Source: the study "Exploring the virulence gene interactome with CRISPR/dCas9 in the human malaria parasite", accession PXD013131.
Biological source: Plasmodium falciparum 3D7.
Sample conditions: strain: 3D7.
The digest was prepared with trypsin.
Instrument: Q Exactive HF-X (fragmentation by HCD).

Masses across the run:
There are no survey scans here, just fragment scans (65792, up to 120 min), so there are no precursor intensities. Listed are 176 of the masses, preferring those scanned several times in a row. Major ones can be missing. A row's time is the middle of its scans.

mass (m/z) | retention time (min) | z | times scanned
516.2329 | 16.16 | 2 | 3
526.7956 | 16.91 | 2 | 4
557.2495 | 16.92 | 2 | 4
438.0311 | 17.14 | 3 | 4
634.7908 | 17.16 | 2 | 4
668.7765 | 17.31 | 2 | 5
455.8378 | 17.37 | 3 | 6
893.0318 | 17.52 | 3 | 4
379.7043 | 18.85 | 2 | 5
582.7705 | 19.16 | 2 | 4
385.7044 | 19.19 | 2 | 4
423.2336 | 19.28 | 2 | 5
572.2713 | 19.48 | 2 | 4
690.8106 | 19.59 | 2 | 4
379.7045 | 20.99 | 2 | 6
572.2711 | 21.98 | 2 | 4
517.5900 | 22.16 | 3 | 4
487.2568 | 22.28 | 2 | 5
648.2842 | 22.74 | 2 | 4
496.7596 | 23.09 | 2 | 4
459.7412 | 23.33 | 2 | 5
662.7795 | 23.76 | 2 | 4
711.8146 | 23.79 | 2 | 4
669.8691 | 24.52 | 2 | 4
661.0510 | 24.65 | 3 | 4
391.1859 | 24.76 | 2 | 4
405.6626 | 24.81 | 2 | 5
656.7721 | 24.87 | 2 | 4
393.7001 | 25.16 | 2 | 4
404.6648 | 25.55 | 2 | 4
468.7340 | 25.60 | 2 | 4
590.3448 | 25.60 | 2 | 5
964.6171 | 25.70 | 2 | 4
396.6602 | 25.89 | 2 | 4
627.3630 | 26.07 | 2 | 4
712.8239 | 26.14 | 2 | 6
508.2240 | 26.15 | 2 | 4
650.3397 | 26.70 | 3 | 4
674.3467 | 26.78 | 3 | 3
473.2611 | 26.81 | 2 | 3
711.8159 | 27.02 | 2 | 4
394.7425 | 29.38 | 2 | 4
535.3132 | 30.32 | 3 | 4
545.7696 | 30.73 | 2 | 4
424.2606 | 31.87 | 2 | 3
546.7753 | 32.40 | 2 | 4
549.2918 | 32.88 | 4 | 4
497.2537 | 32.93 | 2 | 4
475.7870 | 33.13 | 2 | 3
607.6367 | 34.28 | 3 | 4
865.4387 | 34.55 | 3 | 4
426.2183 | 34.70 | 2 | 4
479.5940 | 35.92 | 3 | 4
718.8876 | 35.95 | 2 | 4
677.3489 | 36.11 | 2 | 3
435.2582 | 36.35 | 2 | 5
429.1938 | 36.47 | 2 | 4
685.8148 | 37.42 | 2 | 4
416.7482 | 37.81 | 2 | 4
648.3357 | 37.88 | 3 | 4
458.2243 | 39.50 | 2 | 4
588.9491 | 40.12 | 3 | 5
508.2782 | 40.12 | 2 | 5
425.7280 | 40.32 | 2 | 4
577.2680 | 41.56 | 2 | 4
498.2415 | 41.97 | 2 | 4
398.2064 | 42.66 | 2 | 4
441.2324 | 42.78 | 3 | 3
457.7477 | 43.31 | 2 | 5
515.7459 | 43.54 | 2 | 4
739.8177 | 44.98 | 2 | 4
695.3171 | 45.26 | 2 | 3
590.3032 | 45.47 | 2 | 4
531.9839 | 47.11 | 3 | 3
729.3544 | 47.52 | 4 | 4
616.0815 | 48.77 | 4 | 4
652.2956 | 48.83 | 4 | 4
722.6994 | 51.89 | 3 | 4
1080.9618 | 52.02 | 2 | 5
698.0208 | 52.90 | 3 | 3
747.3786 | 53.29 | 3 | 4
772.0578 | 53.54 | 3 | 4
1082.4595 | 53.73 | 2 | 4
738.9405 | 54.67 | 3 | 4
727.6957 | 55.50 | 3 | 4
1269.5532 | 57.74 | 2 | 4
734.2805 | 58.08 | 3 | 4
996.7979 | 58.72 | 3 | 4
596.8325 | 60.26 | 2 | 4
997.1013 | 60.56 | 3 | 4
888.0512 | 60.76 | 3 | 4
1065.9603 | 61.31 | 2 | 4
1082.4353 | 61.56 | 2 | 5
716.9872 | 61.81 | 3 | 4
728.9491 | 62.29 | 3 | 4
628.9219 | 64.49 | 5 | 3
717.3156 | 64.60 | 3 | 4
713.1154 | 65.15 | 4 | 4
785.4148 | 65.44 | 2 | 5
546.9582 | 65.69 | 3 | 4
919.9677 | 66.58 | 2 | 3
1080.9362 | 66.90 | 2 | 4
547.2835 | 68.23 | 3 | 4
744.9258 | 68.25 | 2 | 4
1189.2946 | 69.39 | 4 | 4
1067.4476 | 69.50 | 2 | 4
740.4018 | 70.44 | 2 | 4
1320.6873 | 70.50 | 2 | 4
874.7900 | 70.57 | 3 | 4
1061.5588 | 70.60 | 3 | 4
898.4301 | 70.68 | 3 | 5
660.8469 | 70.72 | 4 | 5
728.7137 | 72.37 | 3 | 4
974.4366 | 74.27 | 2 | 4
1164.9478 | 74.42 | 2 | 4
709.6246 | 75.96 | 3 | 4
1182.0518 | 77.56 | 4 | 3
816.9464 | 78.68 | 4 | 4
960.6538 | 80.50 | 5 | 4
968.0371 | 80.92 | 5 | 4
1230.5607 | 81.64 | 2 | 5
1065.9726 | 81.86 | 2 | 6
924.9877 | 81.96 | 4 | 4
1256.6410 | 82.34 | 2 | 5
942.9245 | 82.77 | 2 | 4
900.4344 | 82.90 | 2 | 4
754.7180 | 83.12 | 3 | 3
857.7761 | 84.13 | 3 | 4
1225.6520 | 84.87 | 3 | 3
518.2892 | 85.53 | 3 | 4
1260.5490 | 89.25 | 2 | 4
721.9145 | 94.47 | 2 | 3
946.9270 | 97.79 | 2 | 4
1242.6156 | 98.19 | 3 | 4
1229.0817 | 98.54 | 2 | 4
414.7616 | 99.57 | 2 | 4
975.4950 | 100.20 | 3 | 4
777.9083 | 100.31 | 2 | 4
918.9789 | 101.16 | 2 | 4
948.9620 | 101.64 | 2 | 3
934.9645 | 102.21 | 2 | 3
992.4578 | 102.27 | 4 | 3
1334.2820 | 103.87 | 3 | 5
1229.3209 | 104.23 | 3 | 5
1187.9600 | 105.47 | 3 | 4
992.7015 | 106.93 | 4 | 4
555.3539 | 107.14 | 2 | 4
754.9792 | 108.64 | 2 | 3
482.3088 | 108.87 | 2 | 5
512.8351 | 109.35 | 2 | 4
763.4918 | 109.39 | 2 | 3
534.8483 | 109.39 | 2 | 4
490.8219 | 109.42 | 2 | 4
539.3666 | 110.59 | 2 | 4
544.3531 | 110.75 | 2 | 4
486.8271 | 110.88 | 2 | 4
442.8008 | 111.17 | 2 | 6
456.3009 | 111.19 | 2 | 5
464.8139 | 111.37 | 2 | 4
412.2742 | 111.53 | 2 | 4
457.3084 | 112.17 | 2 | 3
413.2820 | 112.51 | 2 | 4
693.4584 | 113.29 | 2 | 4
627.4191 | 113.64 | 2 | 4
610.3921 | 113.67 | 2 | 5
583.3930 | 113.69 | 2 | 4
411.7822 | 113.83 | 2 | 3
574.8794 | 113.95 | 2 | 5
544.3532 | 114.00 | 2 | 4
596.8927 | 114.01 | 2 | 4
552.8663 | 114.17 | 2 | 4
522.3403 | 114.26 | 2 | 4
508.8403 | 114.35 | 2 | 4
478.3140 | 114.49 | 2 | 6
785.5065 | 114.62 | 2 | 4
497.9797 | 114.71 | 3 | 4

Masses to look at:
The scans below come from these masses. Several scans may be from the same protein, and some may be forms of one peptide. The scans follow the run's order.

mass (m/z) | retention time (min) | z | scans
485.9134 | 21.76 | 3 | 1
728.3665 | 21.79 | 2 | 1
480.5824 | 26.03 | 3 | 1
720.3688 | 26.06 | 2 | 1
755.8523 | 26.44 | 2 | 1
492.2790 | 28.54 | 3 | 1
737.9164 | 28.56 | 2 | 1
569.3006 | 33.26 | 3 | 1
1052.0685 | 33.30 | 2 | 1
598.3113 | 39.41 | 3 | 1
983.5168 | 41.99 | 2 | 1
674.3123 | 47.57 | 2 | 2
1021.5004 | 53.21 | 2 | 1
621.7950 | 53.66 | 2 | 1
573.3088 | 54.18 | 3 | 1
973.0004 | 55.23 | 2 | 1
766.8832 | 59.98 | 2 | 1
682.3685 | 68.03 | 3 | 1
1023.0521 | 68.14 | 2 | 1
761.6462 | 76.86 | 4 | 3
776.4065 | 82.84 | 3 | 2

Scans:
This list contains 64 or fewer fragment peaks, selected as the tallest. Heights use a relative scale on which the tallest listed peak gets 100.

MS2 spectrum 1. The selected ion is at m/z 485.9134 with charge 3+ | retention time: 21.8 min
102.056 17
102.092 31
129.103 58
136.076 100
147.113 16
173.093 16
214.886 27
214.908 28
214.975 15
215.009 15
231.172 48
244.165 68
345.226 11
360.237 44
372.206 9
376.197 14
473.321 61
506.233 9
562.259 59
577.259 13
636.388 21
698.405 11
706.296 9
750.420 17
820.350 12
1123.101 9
Fragment ions:
Imm-Y 136.076
y4 473.321
y1-H2O 129.103
y3 360.237
y5 636.388
y6 750.420
Imm-E 102.056
TA internal 173.093
y1 147.113
b5 577.259
b7 820.350
b4 506.233
b6 706.296
Proposed peptide: M[Oxidation]KETAENYLGRK
Match probability: 0.99
From: Heat shock protein 70 (PF3D7_1134000, Q8II24)

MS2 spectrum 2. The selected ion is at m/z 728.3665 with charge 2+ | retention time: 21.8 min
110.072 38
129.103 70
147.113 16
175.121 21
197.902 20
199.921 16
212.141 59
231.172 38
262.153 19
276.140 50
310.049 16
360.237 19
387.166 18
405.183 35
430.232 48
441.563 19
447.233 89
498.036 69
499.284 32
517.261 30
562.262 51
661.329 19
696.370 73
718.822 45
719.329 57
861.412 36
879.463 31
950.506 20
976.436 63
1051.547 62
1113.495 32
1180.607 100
Fragment ions:
y10 1180.607
prec-CH4SO++ 696.370
y1-H2O 129.103
y9 1051.547
b2-CH4SO 212.141
b2 276.140
KETA internal 430.232
b3 405.183
y7 879.463
y8 950.506
y3 360.237
b3-H2O 387.166
y1 147.113
Proposed peptide: M[Oxidation]KETAENYLGRK
Match probability: 0.99
From: Heat shock protein 70 (PF3D7_1134000, Q8II24)

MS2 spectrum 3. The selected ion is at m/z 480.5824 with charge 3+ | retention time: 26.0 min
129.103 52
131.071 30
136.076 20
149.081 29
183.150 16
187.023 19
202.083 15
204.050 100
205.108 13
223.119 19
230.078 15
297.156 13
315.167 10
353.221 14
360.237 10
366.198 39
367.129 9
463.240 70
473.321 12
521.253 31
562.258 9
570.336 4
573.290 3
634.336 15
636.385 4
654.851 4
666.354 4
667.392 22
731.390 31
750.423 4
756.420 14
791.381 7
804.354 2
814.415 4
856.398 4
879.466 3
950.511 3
Relative to scan 1, the neutral mass is about 15.99 Da lighter. The peaks in common include that scan's y3, y4, y5 and y6. Shifted by that mass: scan 1's b7 to 804.354.
Fragment ions:
y1-H2O 129.103
Imm-Y 136.076
y4 473.321
y3 360.237
y6 750.423
y11++ 654.851
y5 636.385
y8 950.511
y7 879.466
b7 804.354
Proposed peptide: MKETAENYLGRK
Match probability: 0.90
From: Heat shock protein 70 (PF3D7_1134000, Q8II24)

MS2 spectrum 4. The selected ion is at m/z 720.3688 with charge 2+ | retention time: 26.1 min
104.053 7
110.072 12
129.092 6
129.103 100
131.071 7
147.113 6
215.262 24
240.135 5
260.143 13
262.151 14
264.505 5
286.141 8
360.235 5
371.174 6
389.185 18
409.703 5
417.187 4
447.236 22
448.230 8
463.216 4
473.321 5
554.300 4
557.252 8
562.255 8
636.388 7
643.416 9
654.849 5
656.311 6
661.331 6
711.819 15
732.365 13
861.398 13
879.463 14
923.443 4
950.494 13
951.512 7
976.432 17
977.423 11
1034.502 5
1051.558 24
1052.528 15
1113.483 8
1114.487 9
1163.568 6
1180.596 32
Same neutral mass as scan 3, at another charge and at about the same time. The peaks in common include scan 3's y3, y4, y5, y7, y8 and y11++.
Fragment ions:
y1-H2O 129.103
y10 1180.596
y9 1051.558
b3 389.185
y7 879.463
y8 950.494
b2 260.143
Imm-M 104.053
y5 636.388
y1 147.113
b3-H2O 371.174
y10-NH3 1163.568
y3 360.235
y11++ 654.849
y4 473.321
Proposed peptide: MKETAENYLGRK
Match probability: 0.99
From: Heat shock protein 70 (PF3D7_1134000, Q8II24)

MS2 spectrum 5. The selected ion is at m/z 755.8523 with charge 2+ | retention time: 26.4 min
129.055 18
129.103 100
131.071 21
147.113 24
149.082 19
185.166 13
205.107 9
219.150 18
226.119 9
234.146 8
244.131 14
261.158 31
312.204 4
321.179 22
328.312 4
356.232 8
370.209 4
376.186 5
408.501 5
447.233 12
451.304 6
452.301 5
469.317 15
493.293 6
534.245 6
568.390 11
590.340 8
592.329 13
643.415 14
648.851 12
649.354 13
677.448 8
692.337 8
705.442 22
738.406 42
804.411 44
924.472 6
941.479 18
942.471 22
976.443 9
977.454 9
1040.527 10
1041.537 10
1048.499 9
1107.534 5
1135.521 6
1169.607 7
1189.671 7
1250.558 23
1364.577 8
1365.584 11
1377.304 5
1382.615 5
Fragment ions:
y1-H2O 129.103
y2 261.158
y1 147.113
b11 1250.558
a2 219.150
y2-NH3 244.131
b12 isotope 1365.584
b8 977.454
b9 1048.499
b12 1364.577
b10 1135.521
y5 534.245
a10 1107.534
y3 376.186
Proposed peptide: VFQGEREMASDNK
Match probability: 0.75
From: Heat shock protein 70 (PF3D7_1134000, Q8II24), if the peptide is right

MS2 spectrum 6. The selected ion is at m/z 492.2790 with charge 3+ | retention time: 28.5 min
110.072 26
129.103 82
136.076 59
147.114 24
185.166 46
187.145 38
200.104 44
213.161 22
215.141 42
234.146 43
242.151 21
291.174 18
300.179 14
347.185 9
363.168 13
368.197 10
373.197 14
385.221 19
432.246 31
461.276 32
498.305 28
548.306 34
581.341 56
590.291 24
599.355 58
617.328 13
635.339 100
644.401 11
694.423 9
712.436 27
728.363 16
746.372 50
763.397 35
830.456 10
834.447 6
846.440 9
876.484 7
Fragment ions:
y7 635.339
y1-H2O 129.103
b5 599.355
b5-H2O 581.341
y8-NH3 746.372
y2 234.146
IT internal 215.141
IT-CO internal 187.145
y8 763.397
y6 548.306
y5 461.276
b4 498.305
b6 712.436
y1 147.114
QI internal 242.151
b3 385.221
b5-H2O++ 291.174
y8-H2O++ 373.197
b5++ 300.179
y7-H2O 617.328
b3-NH3 368.197
b6-H2O 694.423
y9 876.484
Proposed peptide: KQQITIQSSGGLSK
Match probability: 0.99
From: Heat shock protein 70 (PF3D7_1134000, Q8II24)

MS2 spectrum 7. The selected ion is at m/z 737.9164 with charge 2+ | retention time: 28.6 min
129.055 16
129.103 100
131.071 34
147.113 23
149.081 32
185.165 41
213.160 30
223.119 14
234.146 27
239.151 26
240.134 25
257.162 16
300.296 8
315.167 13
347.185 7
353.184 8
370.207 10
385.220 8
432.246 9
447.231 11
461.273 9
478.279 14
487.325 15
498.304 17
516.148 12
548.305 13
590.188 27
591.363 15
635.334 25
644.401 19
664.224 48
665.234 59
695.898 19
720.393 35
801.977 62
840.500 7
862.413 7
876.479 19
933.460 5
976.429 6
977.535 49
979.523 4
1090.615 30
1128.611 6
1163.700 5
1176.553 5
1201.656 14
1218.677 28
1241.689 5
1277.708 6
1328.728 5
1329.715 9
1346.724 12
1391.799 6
The same neutral mass as scan 6, in a different charge state and at about the same time. Recurring here: that scan's b3, b4, y1, y2, y5, y6, y7 and y9.
Fragment ions:
y1-H2O 129.103
y10 977.535
y11 1090.615
y12 1218.677
y2 234.146
b2-H2O 239.151
b2-NH3 240.134
y7 635.334
y1 147.113
y9 876.479
b4 498.304
b2 257.162
y12-NH3 1201.656
SGGL internal 315.167
y6 548.305
y13 1346.724
QQI internal 370.207
y5 461.273
y13-NH3 1329.715
b3 385.220
b7 840.500
b11 1128.611
b13 1328.728
b12 1241.689
Proposed peptide: KQQITIQSSGGLSK
Match probability: 0.99
From: Heat shock protein 70 (PF3D7_1134000, Q8II24)

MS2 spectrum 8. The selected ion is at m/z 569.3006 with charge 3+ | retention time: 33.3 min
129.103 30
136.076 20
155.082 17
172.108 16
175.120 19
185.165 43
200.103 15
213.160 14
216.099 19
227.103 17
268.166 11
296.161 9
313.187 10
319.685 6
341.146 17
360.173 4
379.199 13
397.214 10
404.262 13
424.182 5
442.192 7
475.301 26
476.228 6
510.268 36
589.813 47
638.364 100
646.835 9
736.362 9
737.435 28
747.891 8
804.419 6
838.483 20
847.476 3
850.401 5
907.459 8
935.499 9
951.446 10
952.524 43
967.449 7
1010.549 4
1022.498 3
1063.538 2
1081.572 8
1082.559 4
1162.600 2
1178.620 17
Fragment ions:
y5 638.364
y10++ 589.813
y8 952.524
b5-H2O 510.268
y6 737.435
y4 475.301
y7 838.483
Imm-Y 136.076
TN internal 216.099
y1 175.120
PE internal 227.103
NPE internal 341.146
y10 1178.620
a2 172.108
b2 200.103
y3 404.262
b4-NH3 397.214
b3 313.187
b3-NH3 296.161
y8-NH3 935.499
b7-H2O 736.362
y11++ 646.835
y9 1081.572
TNPE internal 442.192
y5++ 319.685
b8-H2O 850.401
Proposed peptide: QAITNPENTVYATKR
Match probability: 0.99
From: Heat shock protein 70 (PF3D7_1134000, Q8II24)

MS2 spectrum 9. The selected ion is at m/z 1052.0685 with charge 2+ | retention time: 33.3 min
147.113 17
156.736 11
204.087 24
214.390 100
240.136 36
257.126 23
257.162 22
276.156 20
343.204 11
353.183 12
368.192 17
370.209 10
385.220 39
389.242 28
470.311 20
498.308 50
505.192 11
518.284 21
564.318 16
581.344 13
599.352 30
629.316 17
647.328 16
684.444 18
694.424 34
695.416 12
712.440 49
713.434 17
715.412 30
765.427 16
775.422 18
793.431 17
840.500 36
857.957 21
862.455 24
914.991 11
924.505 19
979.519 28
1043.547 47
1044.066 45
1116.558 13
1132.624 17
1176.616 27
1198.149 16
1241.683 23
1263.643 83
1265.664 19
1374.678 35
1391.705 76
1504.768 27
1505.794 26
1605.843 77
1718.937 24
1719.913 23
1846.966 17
Compared with scan 7, the neutral mass is about 628.30 Da heavier. The peaks in common include that scan's b2, b3, b4, b7, b12 and y1. Shifted by that mass: that scan's y2 to 862.455 (y7 here), y6 to 1176.616 (y11 here), y7 to 1263.643 (y12 here), y10 to 1605.843 (y15 here), y11 to 1718.937 (y16 here).
Fragment ions:
y12 1263.643
y15 1605.843
y13 1391.705
b4 498.308
b6 712.440
prec-NH3++ 1043.547
b3 385.220
b7 840.500
b2-NH3 240.136
y13-NH3 1374.678
b6-H2O 694.424
b5 599.352
y18-NH3++ 979.519
y3 389.242
y11 1176.616
y7 862.455
y16 1718.937
b12 1241.683
QQ internal 257.126
b2 257.162
y4 518.284
b16++ 857.957
a4 470.311
y2 276.156
a6 684.444
y6 775.422
y5-H2O 629.316
y17 1846.966
b15++ 793.431
y1 147.113
b3-NH3 368.192
y5 647.328
b5-H2O 581.344
b6-NH3 695.416
y17-H2O++ 914.991
QQI internal 370.209
Proposed peptide: KQQITIQSSGGLSKEEIEK
Match probability: 0.99
From: Heat shock protein 70 (PF3D7_1134000, Q8II24)

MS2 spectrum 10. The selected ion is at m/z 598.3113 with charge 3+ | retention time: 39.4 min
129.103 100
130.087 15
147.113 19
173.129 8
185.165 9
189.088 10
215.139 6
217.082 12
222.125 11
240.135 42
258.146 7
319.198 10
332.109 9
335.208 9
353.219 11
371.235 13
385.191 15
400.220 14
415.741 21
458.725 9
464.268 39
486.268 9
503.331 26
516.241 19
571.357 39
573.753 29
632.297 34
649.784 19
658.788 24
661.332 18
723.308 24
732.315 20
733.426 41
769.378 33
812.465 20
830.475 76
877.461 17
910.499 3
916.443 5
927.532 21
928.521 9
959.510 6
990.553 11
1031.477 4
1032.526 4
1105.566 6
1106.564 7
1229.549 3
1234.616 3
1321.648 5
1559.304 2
Fragment ions:
y1-H2O 129.103
b2-H2O 240.135
y1 147.113
b9++ 516.241
y12++ 661.332
y8 877.461
y1-NH3 130.087
b3 371.235
y9 990.553
b3-H2O 353.219
y3 319.198
SED internal 332.109
b2 258.146
y10 isotope 1106.564
y10 1105.566
y12 1321.648
b9 1031.477
y11 1234.616
Proposed peptide: EKLTSEDLDSIKDATK
Match probability: 0.99
From: Heat shock protein 70 (PF3D7_1134000, Q8II24)
Another precursor seems to contribute: NRDFVHFDDTSEPPTETVRK (4+, m/z 598.29): y4 503.331, y6 733.426, b6 769.378, y7 830.475, b7 916.443, y8 927.532

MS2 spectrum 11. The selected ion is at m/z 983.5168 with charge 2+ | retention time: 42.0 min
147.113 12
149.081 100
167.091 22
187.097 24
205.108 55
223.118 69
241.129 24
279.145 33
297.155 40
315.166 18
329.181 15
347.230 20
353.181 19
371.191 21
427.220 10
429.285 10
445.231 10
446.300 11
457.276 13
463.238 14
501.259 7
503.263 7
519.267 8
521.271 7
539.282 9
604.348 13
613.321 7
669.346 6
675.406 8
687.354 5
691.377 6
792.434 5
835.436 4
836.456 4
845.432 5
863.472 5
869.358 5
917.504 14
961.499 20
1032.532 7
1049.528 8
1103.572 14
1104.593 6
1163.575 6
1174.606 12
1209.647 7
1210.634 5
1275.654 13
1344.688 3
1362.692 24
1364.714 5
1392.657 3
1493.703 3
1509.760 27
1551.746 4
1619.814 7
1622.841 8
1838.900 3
Fragment ions:
QVS-H2O internal 297.155
y14 1509.760
y13 1362.692
y3 347.230
QVS internal 315.166
SQI internal 329.181
y10 1103.572
y8 917.504
b5 604.348
y12 1275.654
b4 457.276
y11 1174.606
y1 147.113
y4 446.300
a4 429.285
y15 1622.841
b10 1049.528
y6 675.406
y9 1032.532
b15 1619.814
b11 1163.575
b6 691.377
b8 863.472
b7 792.434
y13-H2O 1344.688
b13 1392.657
Proposed peptide: KSQIFSTAADNQTQVSIK
Match probability: 0.99
From: Heat shock protein 70 (PF3D7_1134000, Q8II24)

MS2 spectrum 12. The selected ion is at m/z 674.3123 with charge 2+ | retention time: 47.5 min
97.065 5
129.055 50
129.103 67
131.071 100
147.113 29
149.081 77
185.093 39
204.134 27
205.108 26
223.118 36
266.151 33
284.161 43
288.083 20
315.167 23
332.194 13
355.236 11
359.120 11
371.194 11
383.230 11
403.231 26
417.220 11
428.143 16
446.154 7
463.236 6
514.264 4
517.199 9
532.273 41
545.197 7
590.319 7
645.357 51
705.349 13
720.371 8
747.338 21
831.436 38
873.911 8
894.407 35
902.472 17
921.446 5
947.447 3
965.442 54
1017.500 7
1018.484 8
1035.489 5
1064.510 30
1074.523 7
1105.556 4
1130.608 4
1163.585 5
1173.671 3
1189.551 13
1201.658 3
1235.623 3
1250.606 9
Fragment ions:
y1-H2O 129.103
y6 645.357
y5 532.273
y7 831.436
y1 147.113
y2 204.134
y4 403.231
y3-NH3 315.167
N[Deamidated]GD internal 288.083
y8 902.472
b5-H2O 428.143
y3 332.194
y11 1189.551
N[Deamidated]GDA internal 359.120
y10 1074.523
y9 1017.500
b5 446.154
y5-H2O 514.264
Proposed peptide: ASN[Deamidated]GDAWIEAQGK
Match probability: 0.99
From: Heat shock protein 70 (PF3D7_1134000, Q8II24)

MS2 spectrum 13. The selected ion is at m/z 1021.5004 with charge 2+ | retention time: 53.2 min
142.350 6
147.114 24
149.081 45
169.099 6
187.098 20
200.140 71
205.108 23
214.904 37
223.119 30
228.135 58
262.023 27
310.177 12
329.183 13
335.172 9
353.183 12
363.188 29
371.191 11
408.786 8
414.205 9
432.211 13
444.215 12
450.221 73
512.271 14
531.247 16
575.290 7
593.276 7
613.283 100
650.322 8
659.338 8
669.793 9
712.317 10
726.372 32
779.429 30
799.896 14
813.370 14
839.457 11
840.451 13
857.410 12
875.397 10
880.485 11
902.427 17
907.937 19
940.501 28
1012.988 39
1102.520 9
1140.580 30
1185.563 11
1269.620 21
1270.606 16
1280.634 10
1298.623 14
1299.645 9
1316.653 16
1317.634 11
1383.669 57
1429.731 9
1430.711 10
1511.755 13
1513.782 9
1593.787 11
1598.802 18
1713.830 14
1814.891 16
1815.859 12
Fragment ions:
y5 613.283
y4 450.221
a2 200.140
b2 228.135
y12 1383.669
prec-NH3++ 1012.988
y6 726.372
y10 1140.580
y3 363.188
y8 940.501
y1 147.114
y11 1269.620
y16++ 907.937
y14 1598.802
b8 902.427
b5 531.247
b12 1316.653
y16 1814.891
y14++ 799.896
y15 1713.830
b12-H2O 1298.623
b3 329.183
y4-H2O 432.211
y13 1511.755
y15++ 857.410
b4 444.215
y7 839.457
b16-NH3++ 875.397
b10 1102.520
b13 1429.731
b6 659.338
b11-H2O++ 593.276
Proposed peptide: NLTDSKNEAETLIYSSEK
Match probability: 0.99
From: Heat shock protein 70 (PF3D7_1134000, Q8II24)

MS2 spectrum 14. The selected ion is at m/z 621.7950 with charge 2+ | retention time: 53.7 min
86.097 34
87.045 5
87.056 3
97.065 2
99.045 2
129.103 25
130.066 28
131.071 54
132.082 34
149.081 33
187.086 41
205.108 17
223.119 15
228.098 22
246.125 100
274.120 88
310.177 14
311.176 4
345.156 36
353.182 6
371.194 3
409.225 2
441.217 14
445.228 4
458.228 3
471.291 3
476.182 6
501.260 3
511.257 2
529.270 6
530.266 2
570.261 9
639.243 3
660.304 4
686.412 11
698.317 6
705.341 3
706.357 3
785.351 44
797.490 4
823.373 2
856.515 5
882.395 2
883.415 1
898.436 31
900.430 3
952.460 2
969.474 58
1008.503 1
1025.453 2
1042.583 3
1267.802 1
Fragment ions:
a2 246.125
b2 274.120
y8 969.474
y6 785.351
b3 345.156
Imm-L/I 86.097
y7 898.436
y1-H2O 129.103
y2 310.177
y3 441.217
y4 570.261
SQEM internal 476.182
y5 698.317
ISQE internal 458.228
Proposed peptide: SWAISQEMYK
Match probability: 0.99
From: Heat shock protein 70 (PF3D7_1134000, Q8II24)

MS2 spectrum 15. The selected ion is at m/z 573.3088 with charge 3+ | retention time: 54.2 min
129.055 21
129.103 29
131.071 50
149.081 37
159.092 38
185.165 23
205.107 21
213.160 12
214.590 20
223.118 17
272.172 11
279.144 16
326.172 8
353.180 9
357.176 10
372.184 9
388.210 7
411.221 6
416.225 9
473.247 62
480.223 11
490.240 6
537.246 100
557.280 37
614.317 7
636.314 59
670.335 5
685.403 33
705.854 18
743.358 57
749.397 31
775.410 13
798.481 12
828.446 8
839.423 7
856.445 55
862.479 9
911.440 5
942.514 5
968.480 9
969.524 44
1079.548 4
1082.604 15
Fragment ions:
y5 537.246
y5-CH4SO 473.247
y6 636.314
b6 743.358
b7 856.445
b8 969.524
y7-CH4SO 685.403
y7 749.397
LV-CO internal 185.165
b9 1082.604
LV internal 213.160
y8-CH4SO 798.481
y4 480.223
EIN internal 357.176
y8 862.479
b6++ 372.184
y4-CH4SO 416.225
a7 828.446
b7-NH3 839.423
b5 614.317
Proposed peptide: KEEINEIILVGGM[Oxidation]TR
Match probability: 0.99
From: Heat shock protein 70 (PF3D7_1134000, Q8II24)

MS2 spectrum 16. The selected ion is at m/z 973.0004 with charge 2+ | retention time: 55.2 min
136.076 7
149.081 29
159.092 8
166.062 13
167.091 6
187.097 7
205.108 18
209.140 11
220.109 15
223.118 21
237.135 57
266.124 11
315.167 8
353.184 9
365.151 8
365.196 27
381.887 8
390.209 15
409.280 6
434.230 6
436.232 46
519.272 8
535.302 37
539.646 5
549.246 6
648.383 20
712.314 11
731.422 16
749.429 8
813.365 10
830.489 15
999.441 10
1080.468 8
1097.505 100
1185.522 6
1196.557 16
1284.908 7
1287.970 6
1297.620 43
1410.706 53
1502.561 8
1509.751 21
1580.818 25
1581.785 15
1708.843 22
Fragment ions:
y9 1097.505
b2 237.135
y12 1410.706
b4 436.232
y11 1297.620
b5 535.302
b3 365.196
y14 1580.818
y15 1708.843
y13 1509.751
b6 648.383
y10 1196.557
b7-H2O 731.422
y3 390.209
b8-H2O 830.489
HQ internal 266.124
a2 209.140
b7 749.429
y9-NH3 1080.468
Imm-Y 136.076
y9++ 549.246
Proposed peptide: VHQAVITVPAYFNDSQR
Match probability: 0.99
From: Heat shock protein 70 (PF3D7_1134000, Q8II24)

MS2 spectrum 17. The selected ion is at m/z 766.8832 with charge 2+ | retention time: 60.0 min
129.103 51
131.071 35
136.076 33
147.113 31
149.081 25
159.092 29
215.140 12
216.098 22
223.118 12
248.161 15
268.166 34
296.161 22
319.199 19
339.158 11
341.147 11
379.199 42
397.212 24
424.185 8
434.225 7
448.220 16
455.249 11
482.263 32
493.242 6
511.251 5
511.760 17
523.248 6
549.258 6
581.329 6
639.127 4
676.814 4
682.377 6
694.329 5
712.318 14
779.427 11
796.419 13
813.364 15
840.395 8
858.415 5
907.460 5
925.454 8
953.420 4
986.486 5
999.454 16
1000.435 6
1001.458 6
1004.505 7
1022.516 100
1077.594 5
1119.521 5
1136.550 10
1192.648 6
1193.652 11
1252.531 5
Fragment ions:
y9 1022.516
y1-H2O 129.103
b4-H2O 379.199
a3 268.166
Imm-Y 136.076
y4 482.263
y1 147.113
b4 397.212
TN internal 216.098
b3 296.161
y3 319.199
y9++ 511.760
y2 248.161
y7 796.419
IT internal 215.140
NPE internal 341.147
y10 1136.550
y8 925.454
y9-H2O 1004.505
y5 581.329
y6 682.377
b5-H2O 493.242
y8-H2O 907.460
b5 511.251
y10-NH3 1119.521
Proposed peptide: [Gln->pyro-Glu]-QAITNPENTVYATK
Match probability: 0.99
From: Heat shock protein 70 (PF3D7_1134000, Q8II24)

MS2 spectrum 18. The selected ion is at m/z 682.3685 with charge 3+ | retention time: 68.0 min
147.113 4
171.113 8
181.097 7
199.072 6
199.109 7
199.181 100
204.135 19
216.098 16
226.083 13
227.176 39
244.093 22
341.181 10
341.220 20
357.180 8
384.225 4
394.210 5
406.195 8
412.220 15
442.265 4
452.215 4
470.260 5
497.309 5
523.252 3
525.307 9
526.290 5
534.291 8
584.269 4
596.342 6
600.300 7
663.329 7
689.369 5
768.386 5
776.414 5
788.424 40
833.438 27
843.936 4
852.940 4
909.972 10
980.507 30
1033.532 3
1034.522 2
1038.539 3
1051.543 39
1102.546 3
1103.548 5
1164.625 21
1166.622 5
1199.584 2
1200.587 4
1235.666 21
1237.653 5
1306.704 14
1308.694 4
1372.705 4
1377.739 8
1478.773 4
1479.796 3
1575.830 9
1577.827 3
Fragment ions:
a2 199.181
y16++ 788.424
b2 227.176
y10 1051.543
y9 980.507
y8 833.438
NE internal 244.093
y12 1235.666
y11 1164.625
b3 341.220
y2 204.135
NE-CO internal 216.098
PTAAA internal 412.220
y13 1306.704
NE-H2O internal 226.083
y18++ 909.972
PTAA internal 341.181
PTAAAL internal 525.307
y16 1575.830
INE internal 357.180
y5 534.291
GL internal 171.113
y4 406.195
y14 1377.739
PT internal 199.109
y6 663.329
PT-H2O internal 181.097
y7 776.414
y14++ 689.369
b4 470.260
y1 147.113
y17-H2O++ 843.936
a4 442.265
y15 1478.773
y17++ 852.940
y10-H2O 1033.532
y10-NH3 1034.522
Proposed peptide: IINEPTAAALAFGLEKSDGK
Match probability: 0.99
From: Heat shock protein 70 (PF3D7_1134000, Q8II24)

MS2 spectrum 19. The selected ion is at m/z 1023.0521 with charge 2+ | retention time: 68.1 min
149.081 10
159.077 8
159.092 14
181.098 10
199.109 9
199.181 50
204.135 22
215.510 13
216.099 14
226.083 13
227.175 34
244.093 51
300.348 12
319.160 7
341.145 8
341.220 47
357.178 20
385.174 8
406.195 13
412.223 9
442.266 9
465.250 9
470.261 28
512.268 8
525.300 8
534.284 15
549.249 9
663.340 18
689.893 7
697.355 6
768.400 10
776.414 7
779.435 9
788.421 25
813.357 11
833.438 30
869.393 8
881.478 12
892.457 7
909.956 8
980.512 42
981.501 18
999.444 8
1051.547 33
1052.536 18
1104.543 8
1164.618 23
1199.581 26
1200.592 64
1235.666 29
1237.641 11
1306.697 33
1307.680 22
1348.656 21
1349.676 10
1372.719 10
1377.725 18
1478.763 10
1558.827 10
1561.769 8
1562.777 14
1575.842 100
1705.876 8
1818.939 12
The same neutral mass as scan 18, at another charge and at about the same time. Recurring here: scan 18's y11, y12, y13, y14, y15, y16, y16++ and y18++.
Fragment ions:
y16 1575.842
NE internal 244.093
a2 199.181
b3 341.220
y9 980.512
b2 227.175
y10 1051.547
y13 1306.697
y8 833.438
y12 1235.666
b4 470.261
y16++ 788.421
y11 1164.618
y2 204.135
INE internal 357.178
y14 1377.725
y6 663.340
y5 534.284
NE-CO internal 216.099
NE-H2O internal 226.083
y4 406.195
y18 1818.939
b9 881.478
PT-H2O internal 181.098
y15 1478.763
y16-NH3 1558.827
a4 442.266
PTAAA internal 412.223
PT internal 199.109
y18++ 909.956
PTAAAL internal 525.300
NEP internal 341.145
y7 776.414
y3 319.160
Proposed peptide: IINEPTAAALAFGLEKSDGK
Match probability: 0.99
From: Heat shock protein 70 (PF3D7_1134000, Q8II24)

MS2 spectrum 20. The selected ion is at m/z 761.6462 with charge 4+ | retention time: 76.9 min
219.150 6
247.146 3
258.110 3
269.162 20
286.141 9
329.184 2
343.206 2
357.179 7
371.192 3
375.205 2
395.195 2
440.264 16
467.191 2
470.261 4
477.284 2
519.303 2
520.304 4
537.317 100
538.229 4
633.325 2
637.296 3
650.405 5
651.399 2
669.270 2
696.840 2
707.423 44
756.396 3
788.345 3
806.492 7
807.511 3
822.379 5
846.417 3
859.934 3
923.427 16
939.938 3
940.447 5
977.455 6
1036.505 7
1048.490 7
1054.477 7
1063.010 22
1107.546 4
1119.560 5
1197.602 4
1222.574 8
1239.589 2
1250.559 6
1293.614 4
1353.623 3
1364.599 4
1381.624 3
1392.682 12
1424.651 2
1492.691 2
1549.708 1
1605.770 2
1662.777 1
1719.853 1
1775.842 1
Fragment ions:
y5 537.317
y7 707.423
b19++ 1063.010
y5++ 269.162
y4 440.264
b9 1048.490
y8 806.492
a2 219.150
b8 977.455
b11 1250.559
y6 650.405
b20++ 1119.560
b22++ 1197.602
b12 1364.599
b15++ 859.934
b2 247.146
b7 846.417
b13 1492.691
y3 343.206
b3 375.205
b14 1605.770
Proposed peptide: VFQGEREMASDNKLLGSFDLVGIPPAPR
Match probability: 0.99
From: Heat shock protein 70 (PF3D7_1134000, Q8II24)

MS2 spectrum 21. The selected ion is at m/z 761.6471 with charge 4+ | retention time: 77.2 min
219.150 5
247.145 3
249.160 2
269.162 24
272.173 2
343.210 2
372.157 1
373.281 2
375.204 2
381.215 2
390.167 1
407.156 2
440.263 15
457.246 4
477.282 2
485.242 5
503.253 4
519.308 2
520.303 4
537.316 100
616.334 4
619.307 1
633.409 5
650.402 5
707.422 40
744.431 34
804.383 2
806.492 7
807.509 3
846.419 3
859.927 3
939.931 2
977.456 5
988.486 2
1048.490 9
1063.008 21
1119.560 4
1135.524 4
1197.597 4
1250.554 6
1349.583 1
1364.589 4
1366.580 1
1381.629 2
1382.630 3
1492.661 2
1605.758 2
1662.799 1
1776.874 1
Same precursor as scan 20 and at about the same time. Recurring here: that scan's b22++, y3, y4, y5, y5++, y6, y7 and y8.
Fragment ions:
y5 537.316
y7 707.422
y5++ 269.162
b19++ 1063.008
y4 440.263
b9 1048.490
y8 806.492
b11 1250.554
y6 650.402
a2 219.150
b8 977.456
b20++ 1119.560
b12 1364.589
b22++ 1197.597
b10 1135.524
b15++ 859.927
b2 247.145
b7 846.419
y2 272.173
GSFD internal 407.156
y3 343.210
b3 375.204
Proposed peptide: VFQGEREMASDNKLLGSFDLVGIPPAPR
Match probability: 0.99
From: Heat shock protein 70 (PF3D7_1134000, Q8II24)

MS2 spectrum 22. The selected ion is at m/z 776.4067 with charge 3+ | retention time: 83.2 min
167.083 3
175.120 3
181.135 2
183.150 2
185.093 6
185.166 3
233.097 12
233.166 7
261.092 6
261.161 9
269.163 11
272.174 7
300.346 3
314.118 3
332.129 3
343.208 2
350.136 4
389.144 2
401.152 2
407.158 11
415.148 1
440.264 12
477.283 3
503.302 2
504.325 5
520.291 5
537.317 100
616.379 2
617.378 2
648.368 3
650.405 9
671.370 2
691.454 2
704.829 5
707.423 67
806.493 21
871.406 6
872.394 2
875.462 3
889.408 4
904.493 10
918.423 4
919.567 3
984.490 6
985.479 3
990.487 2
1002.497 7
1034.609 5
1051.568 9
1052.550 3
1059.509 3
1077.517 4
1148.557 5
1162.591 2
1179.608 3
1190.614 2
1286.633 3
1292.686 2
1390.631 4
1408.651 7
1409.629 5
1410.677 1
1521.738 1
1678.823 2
Against scan 20, the neutral mass is about 716.36 Da lighter. The peaks in common include scan 20's y3, y4, y5, y5++, y6, y7 and y8. Moved by the same mass, divided by the ion's charge: that scan's b8 to 261.092 (b2 here), b9 to 332.129 (b3 here), b14 to 889.408 (b8 here), b19++ to 704.829 (b13++ here).
Fragment ions:
y5 537.317
y7 707.423
y8 806.493
a2 233.097
y4 440.264
y5++ 269.163
GSFD internal 407.158
y6 650.405
b9 1002.497
b13 1408.651
y2 272.174
b2 261.092
b9-H2O 984.490
b8-H2O 871.406
y10 1034.609
b13++ 704.829
y5-NH3 520.291
b13-H2O 1390.631
SFD internal 350.136
b8 889.408
b3-H2O 314.118
b9-NH3 985.479
y1 175.120
b3 332.129
b8-NH3 872.394
y3 343.208
b4-H2O 401.152
b14 1521.738
Proposed peptide: EMASDNKLLGSFDLVGIPPAPR
Match probability: 0.99
From: Heat shock protein 70 (PF3D7_1134000, Q8II24)

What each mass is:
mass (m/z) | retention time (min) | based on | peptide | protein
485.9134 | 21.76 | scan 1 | M[Oxidation]KETAENYLGRK | Heat shock protein 70 (Q8II24)
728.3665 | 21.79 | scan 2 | M[Oxidation]KETAENYLGRK | Heat shock protein 70 (Q8II24)
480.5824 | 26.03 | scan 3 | MKETAENYLGRK | Heat shock protein 70 (Q8II24)
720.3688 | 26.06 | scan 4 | MKETAENYLGRK | Heat shock protein 70 (Q8II24)
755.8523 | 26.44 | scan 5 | VFQGEREMASDNK (uncertain) | Heat shock protein 70 (Q8II24), if the peptide is right
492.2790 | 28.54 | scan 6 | KQQITIQSSGGLSK | Heat shock protein 70 (Q8II24)
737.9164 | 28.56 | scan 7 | KQQITIQSSGGLSK | Heat shock protein 70 (Q8II24)
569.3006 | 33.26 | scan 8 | QAITNPENTVYATKR | Heat shock protein 70 (Q8II24)
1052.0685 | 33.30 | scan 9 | KQQITIQSSGGLSKEEIEK | Heat shock protein 70 (Q8II24)
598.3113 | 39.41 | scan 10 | EKLTSEDLDSIKDATK | Heat shock protein 70 (Q8II24)
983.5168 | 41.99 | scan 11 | KSQIFSTAADNQTQVSIK | Heat shock protein 70 (Q8II24)
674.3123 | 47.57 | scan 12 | ASN[Deamidated]GDAWIEAQGK | Heat shock protein 70 (Q8II24)
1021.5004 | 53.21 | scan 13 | NLTDSKNEAETLIYSSEK | Heat shock protein 70 (Q8II24)
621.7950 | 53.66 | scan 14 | SWAISQEMYK | Heat shock protein 70 (Q8II24)
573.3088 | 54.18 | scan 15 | KEEINEIILVGGM[Oxidation]TR | Heat shock protein 70 (Q8II24)
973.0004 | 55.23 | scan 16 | VHQAVITVPAYFNDSQR | Heat shock protein 70 (Q8II24)
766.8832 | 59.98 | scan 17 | [Gln->pyro-Glu]-QAITNPENTVYATK | Heat shock protein 70 (Q8II24)
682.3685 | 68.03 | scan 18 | IINEPTAAALAFGLEKSDGK | Heat shock protein 70 (Q8II24)
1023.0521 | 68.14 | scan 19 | IINEPTAAALAFGLEKSDGK | Heat shock protein 70 (Q8II24)
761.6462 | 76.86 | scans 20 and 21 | VFQGEREMASDNKLLGSFDLVGIPPAPR | Heat shock protein 70 (Q8II24)
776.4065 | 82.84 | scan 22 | EMASDNKLLGSFDLVGIPPAPR | Heat shock protein 70 (Q8II24)

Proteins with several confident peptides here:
- Scans 1, 2, 3, 4, 6, 7, 8, 9, 10, 11, 12, 13, 14, 15, 16, 17, 18, 19, 20, 21 and 22: 15 peptides of Heat shock protein 70 (PF3D7_1134000, Q8II24). These scans cover residues 96-110, 135-147, 162-190, 207-226, 365-379, 456-501, 530-548, 565-582, 608-623 and 629-638 of its 663 residues. Scan 5 may belong here too.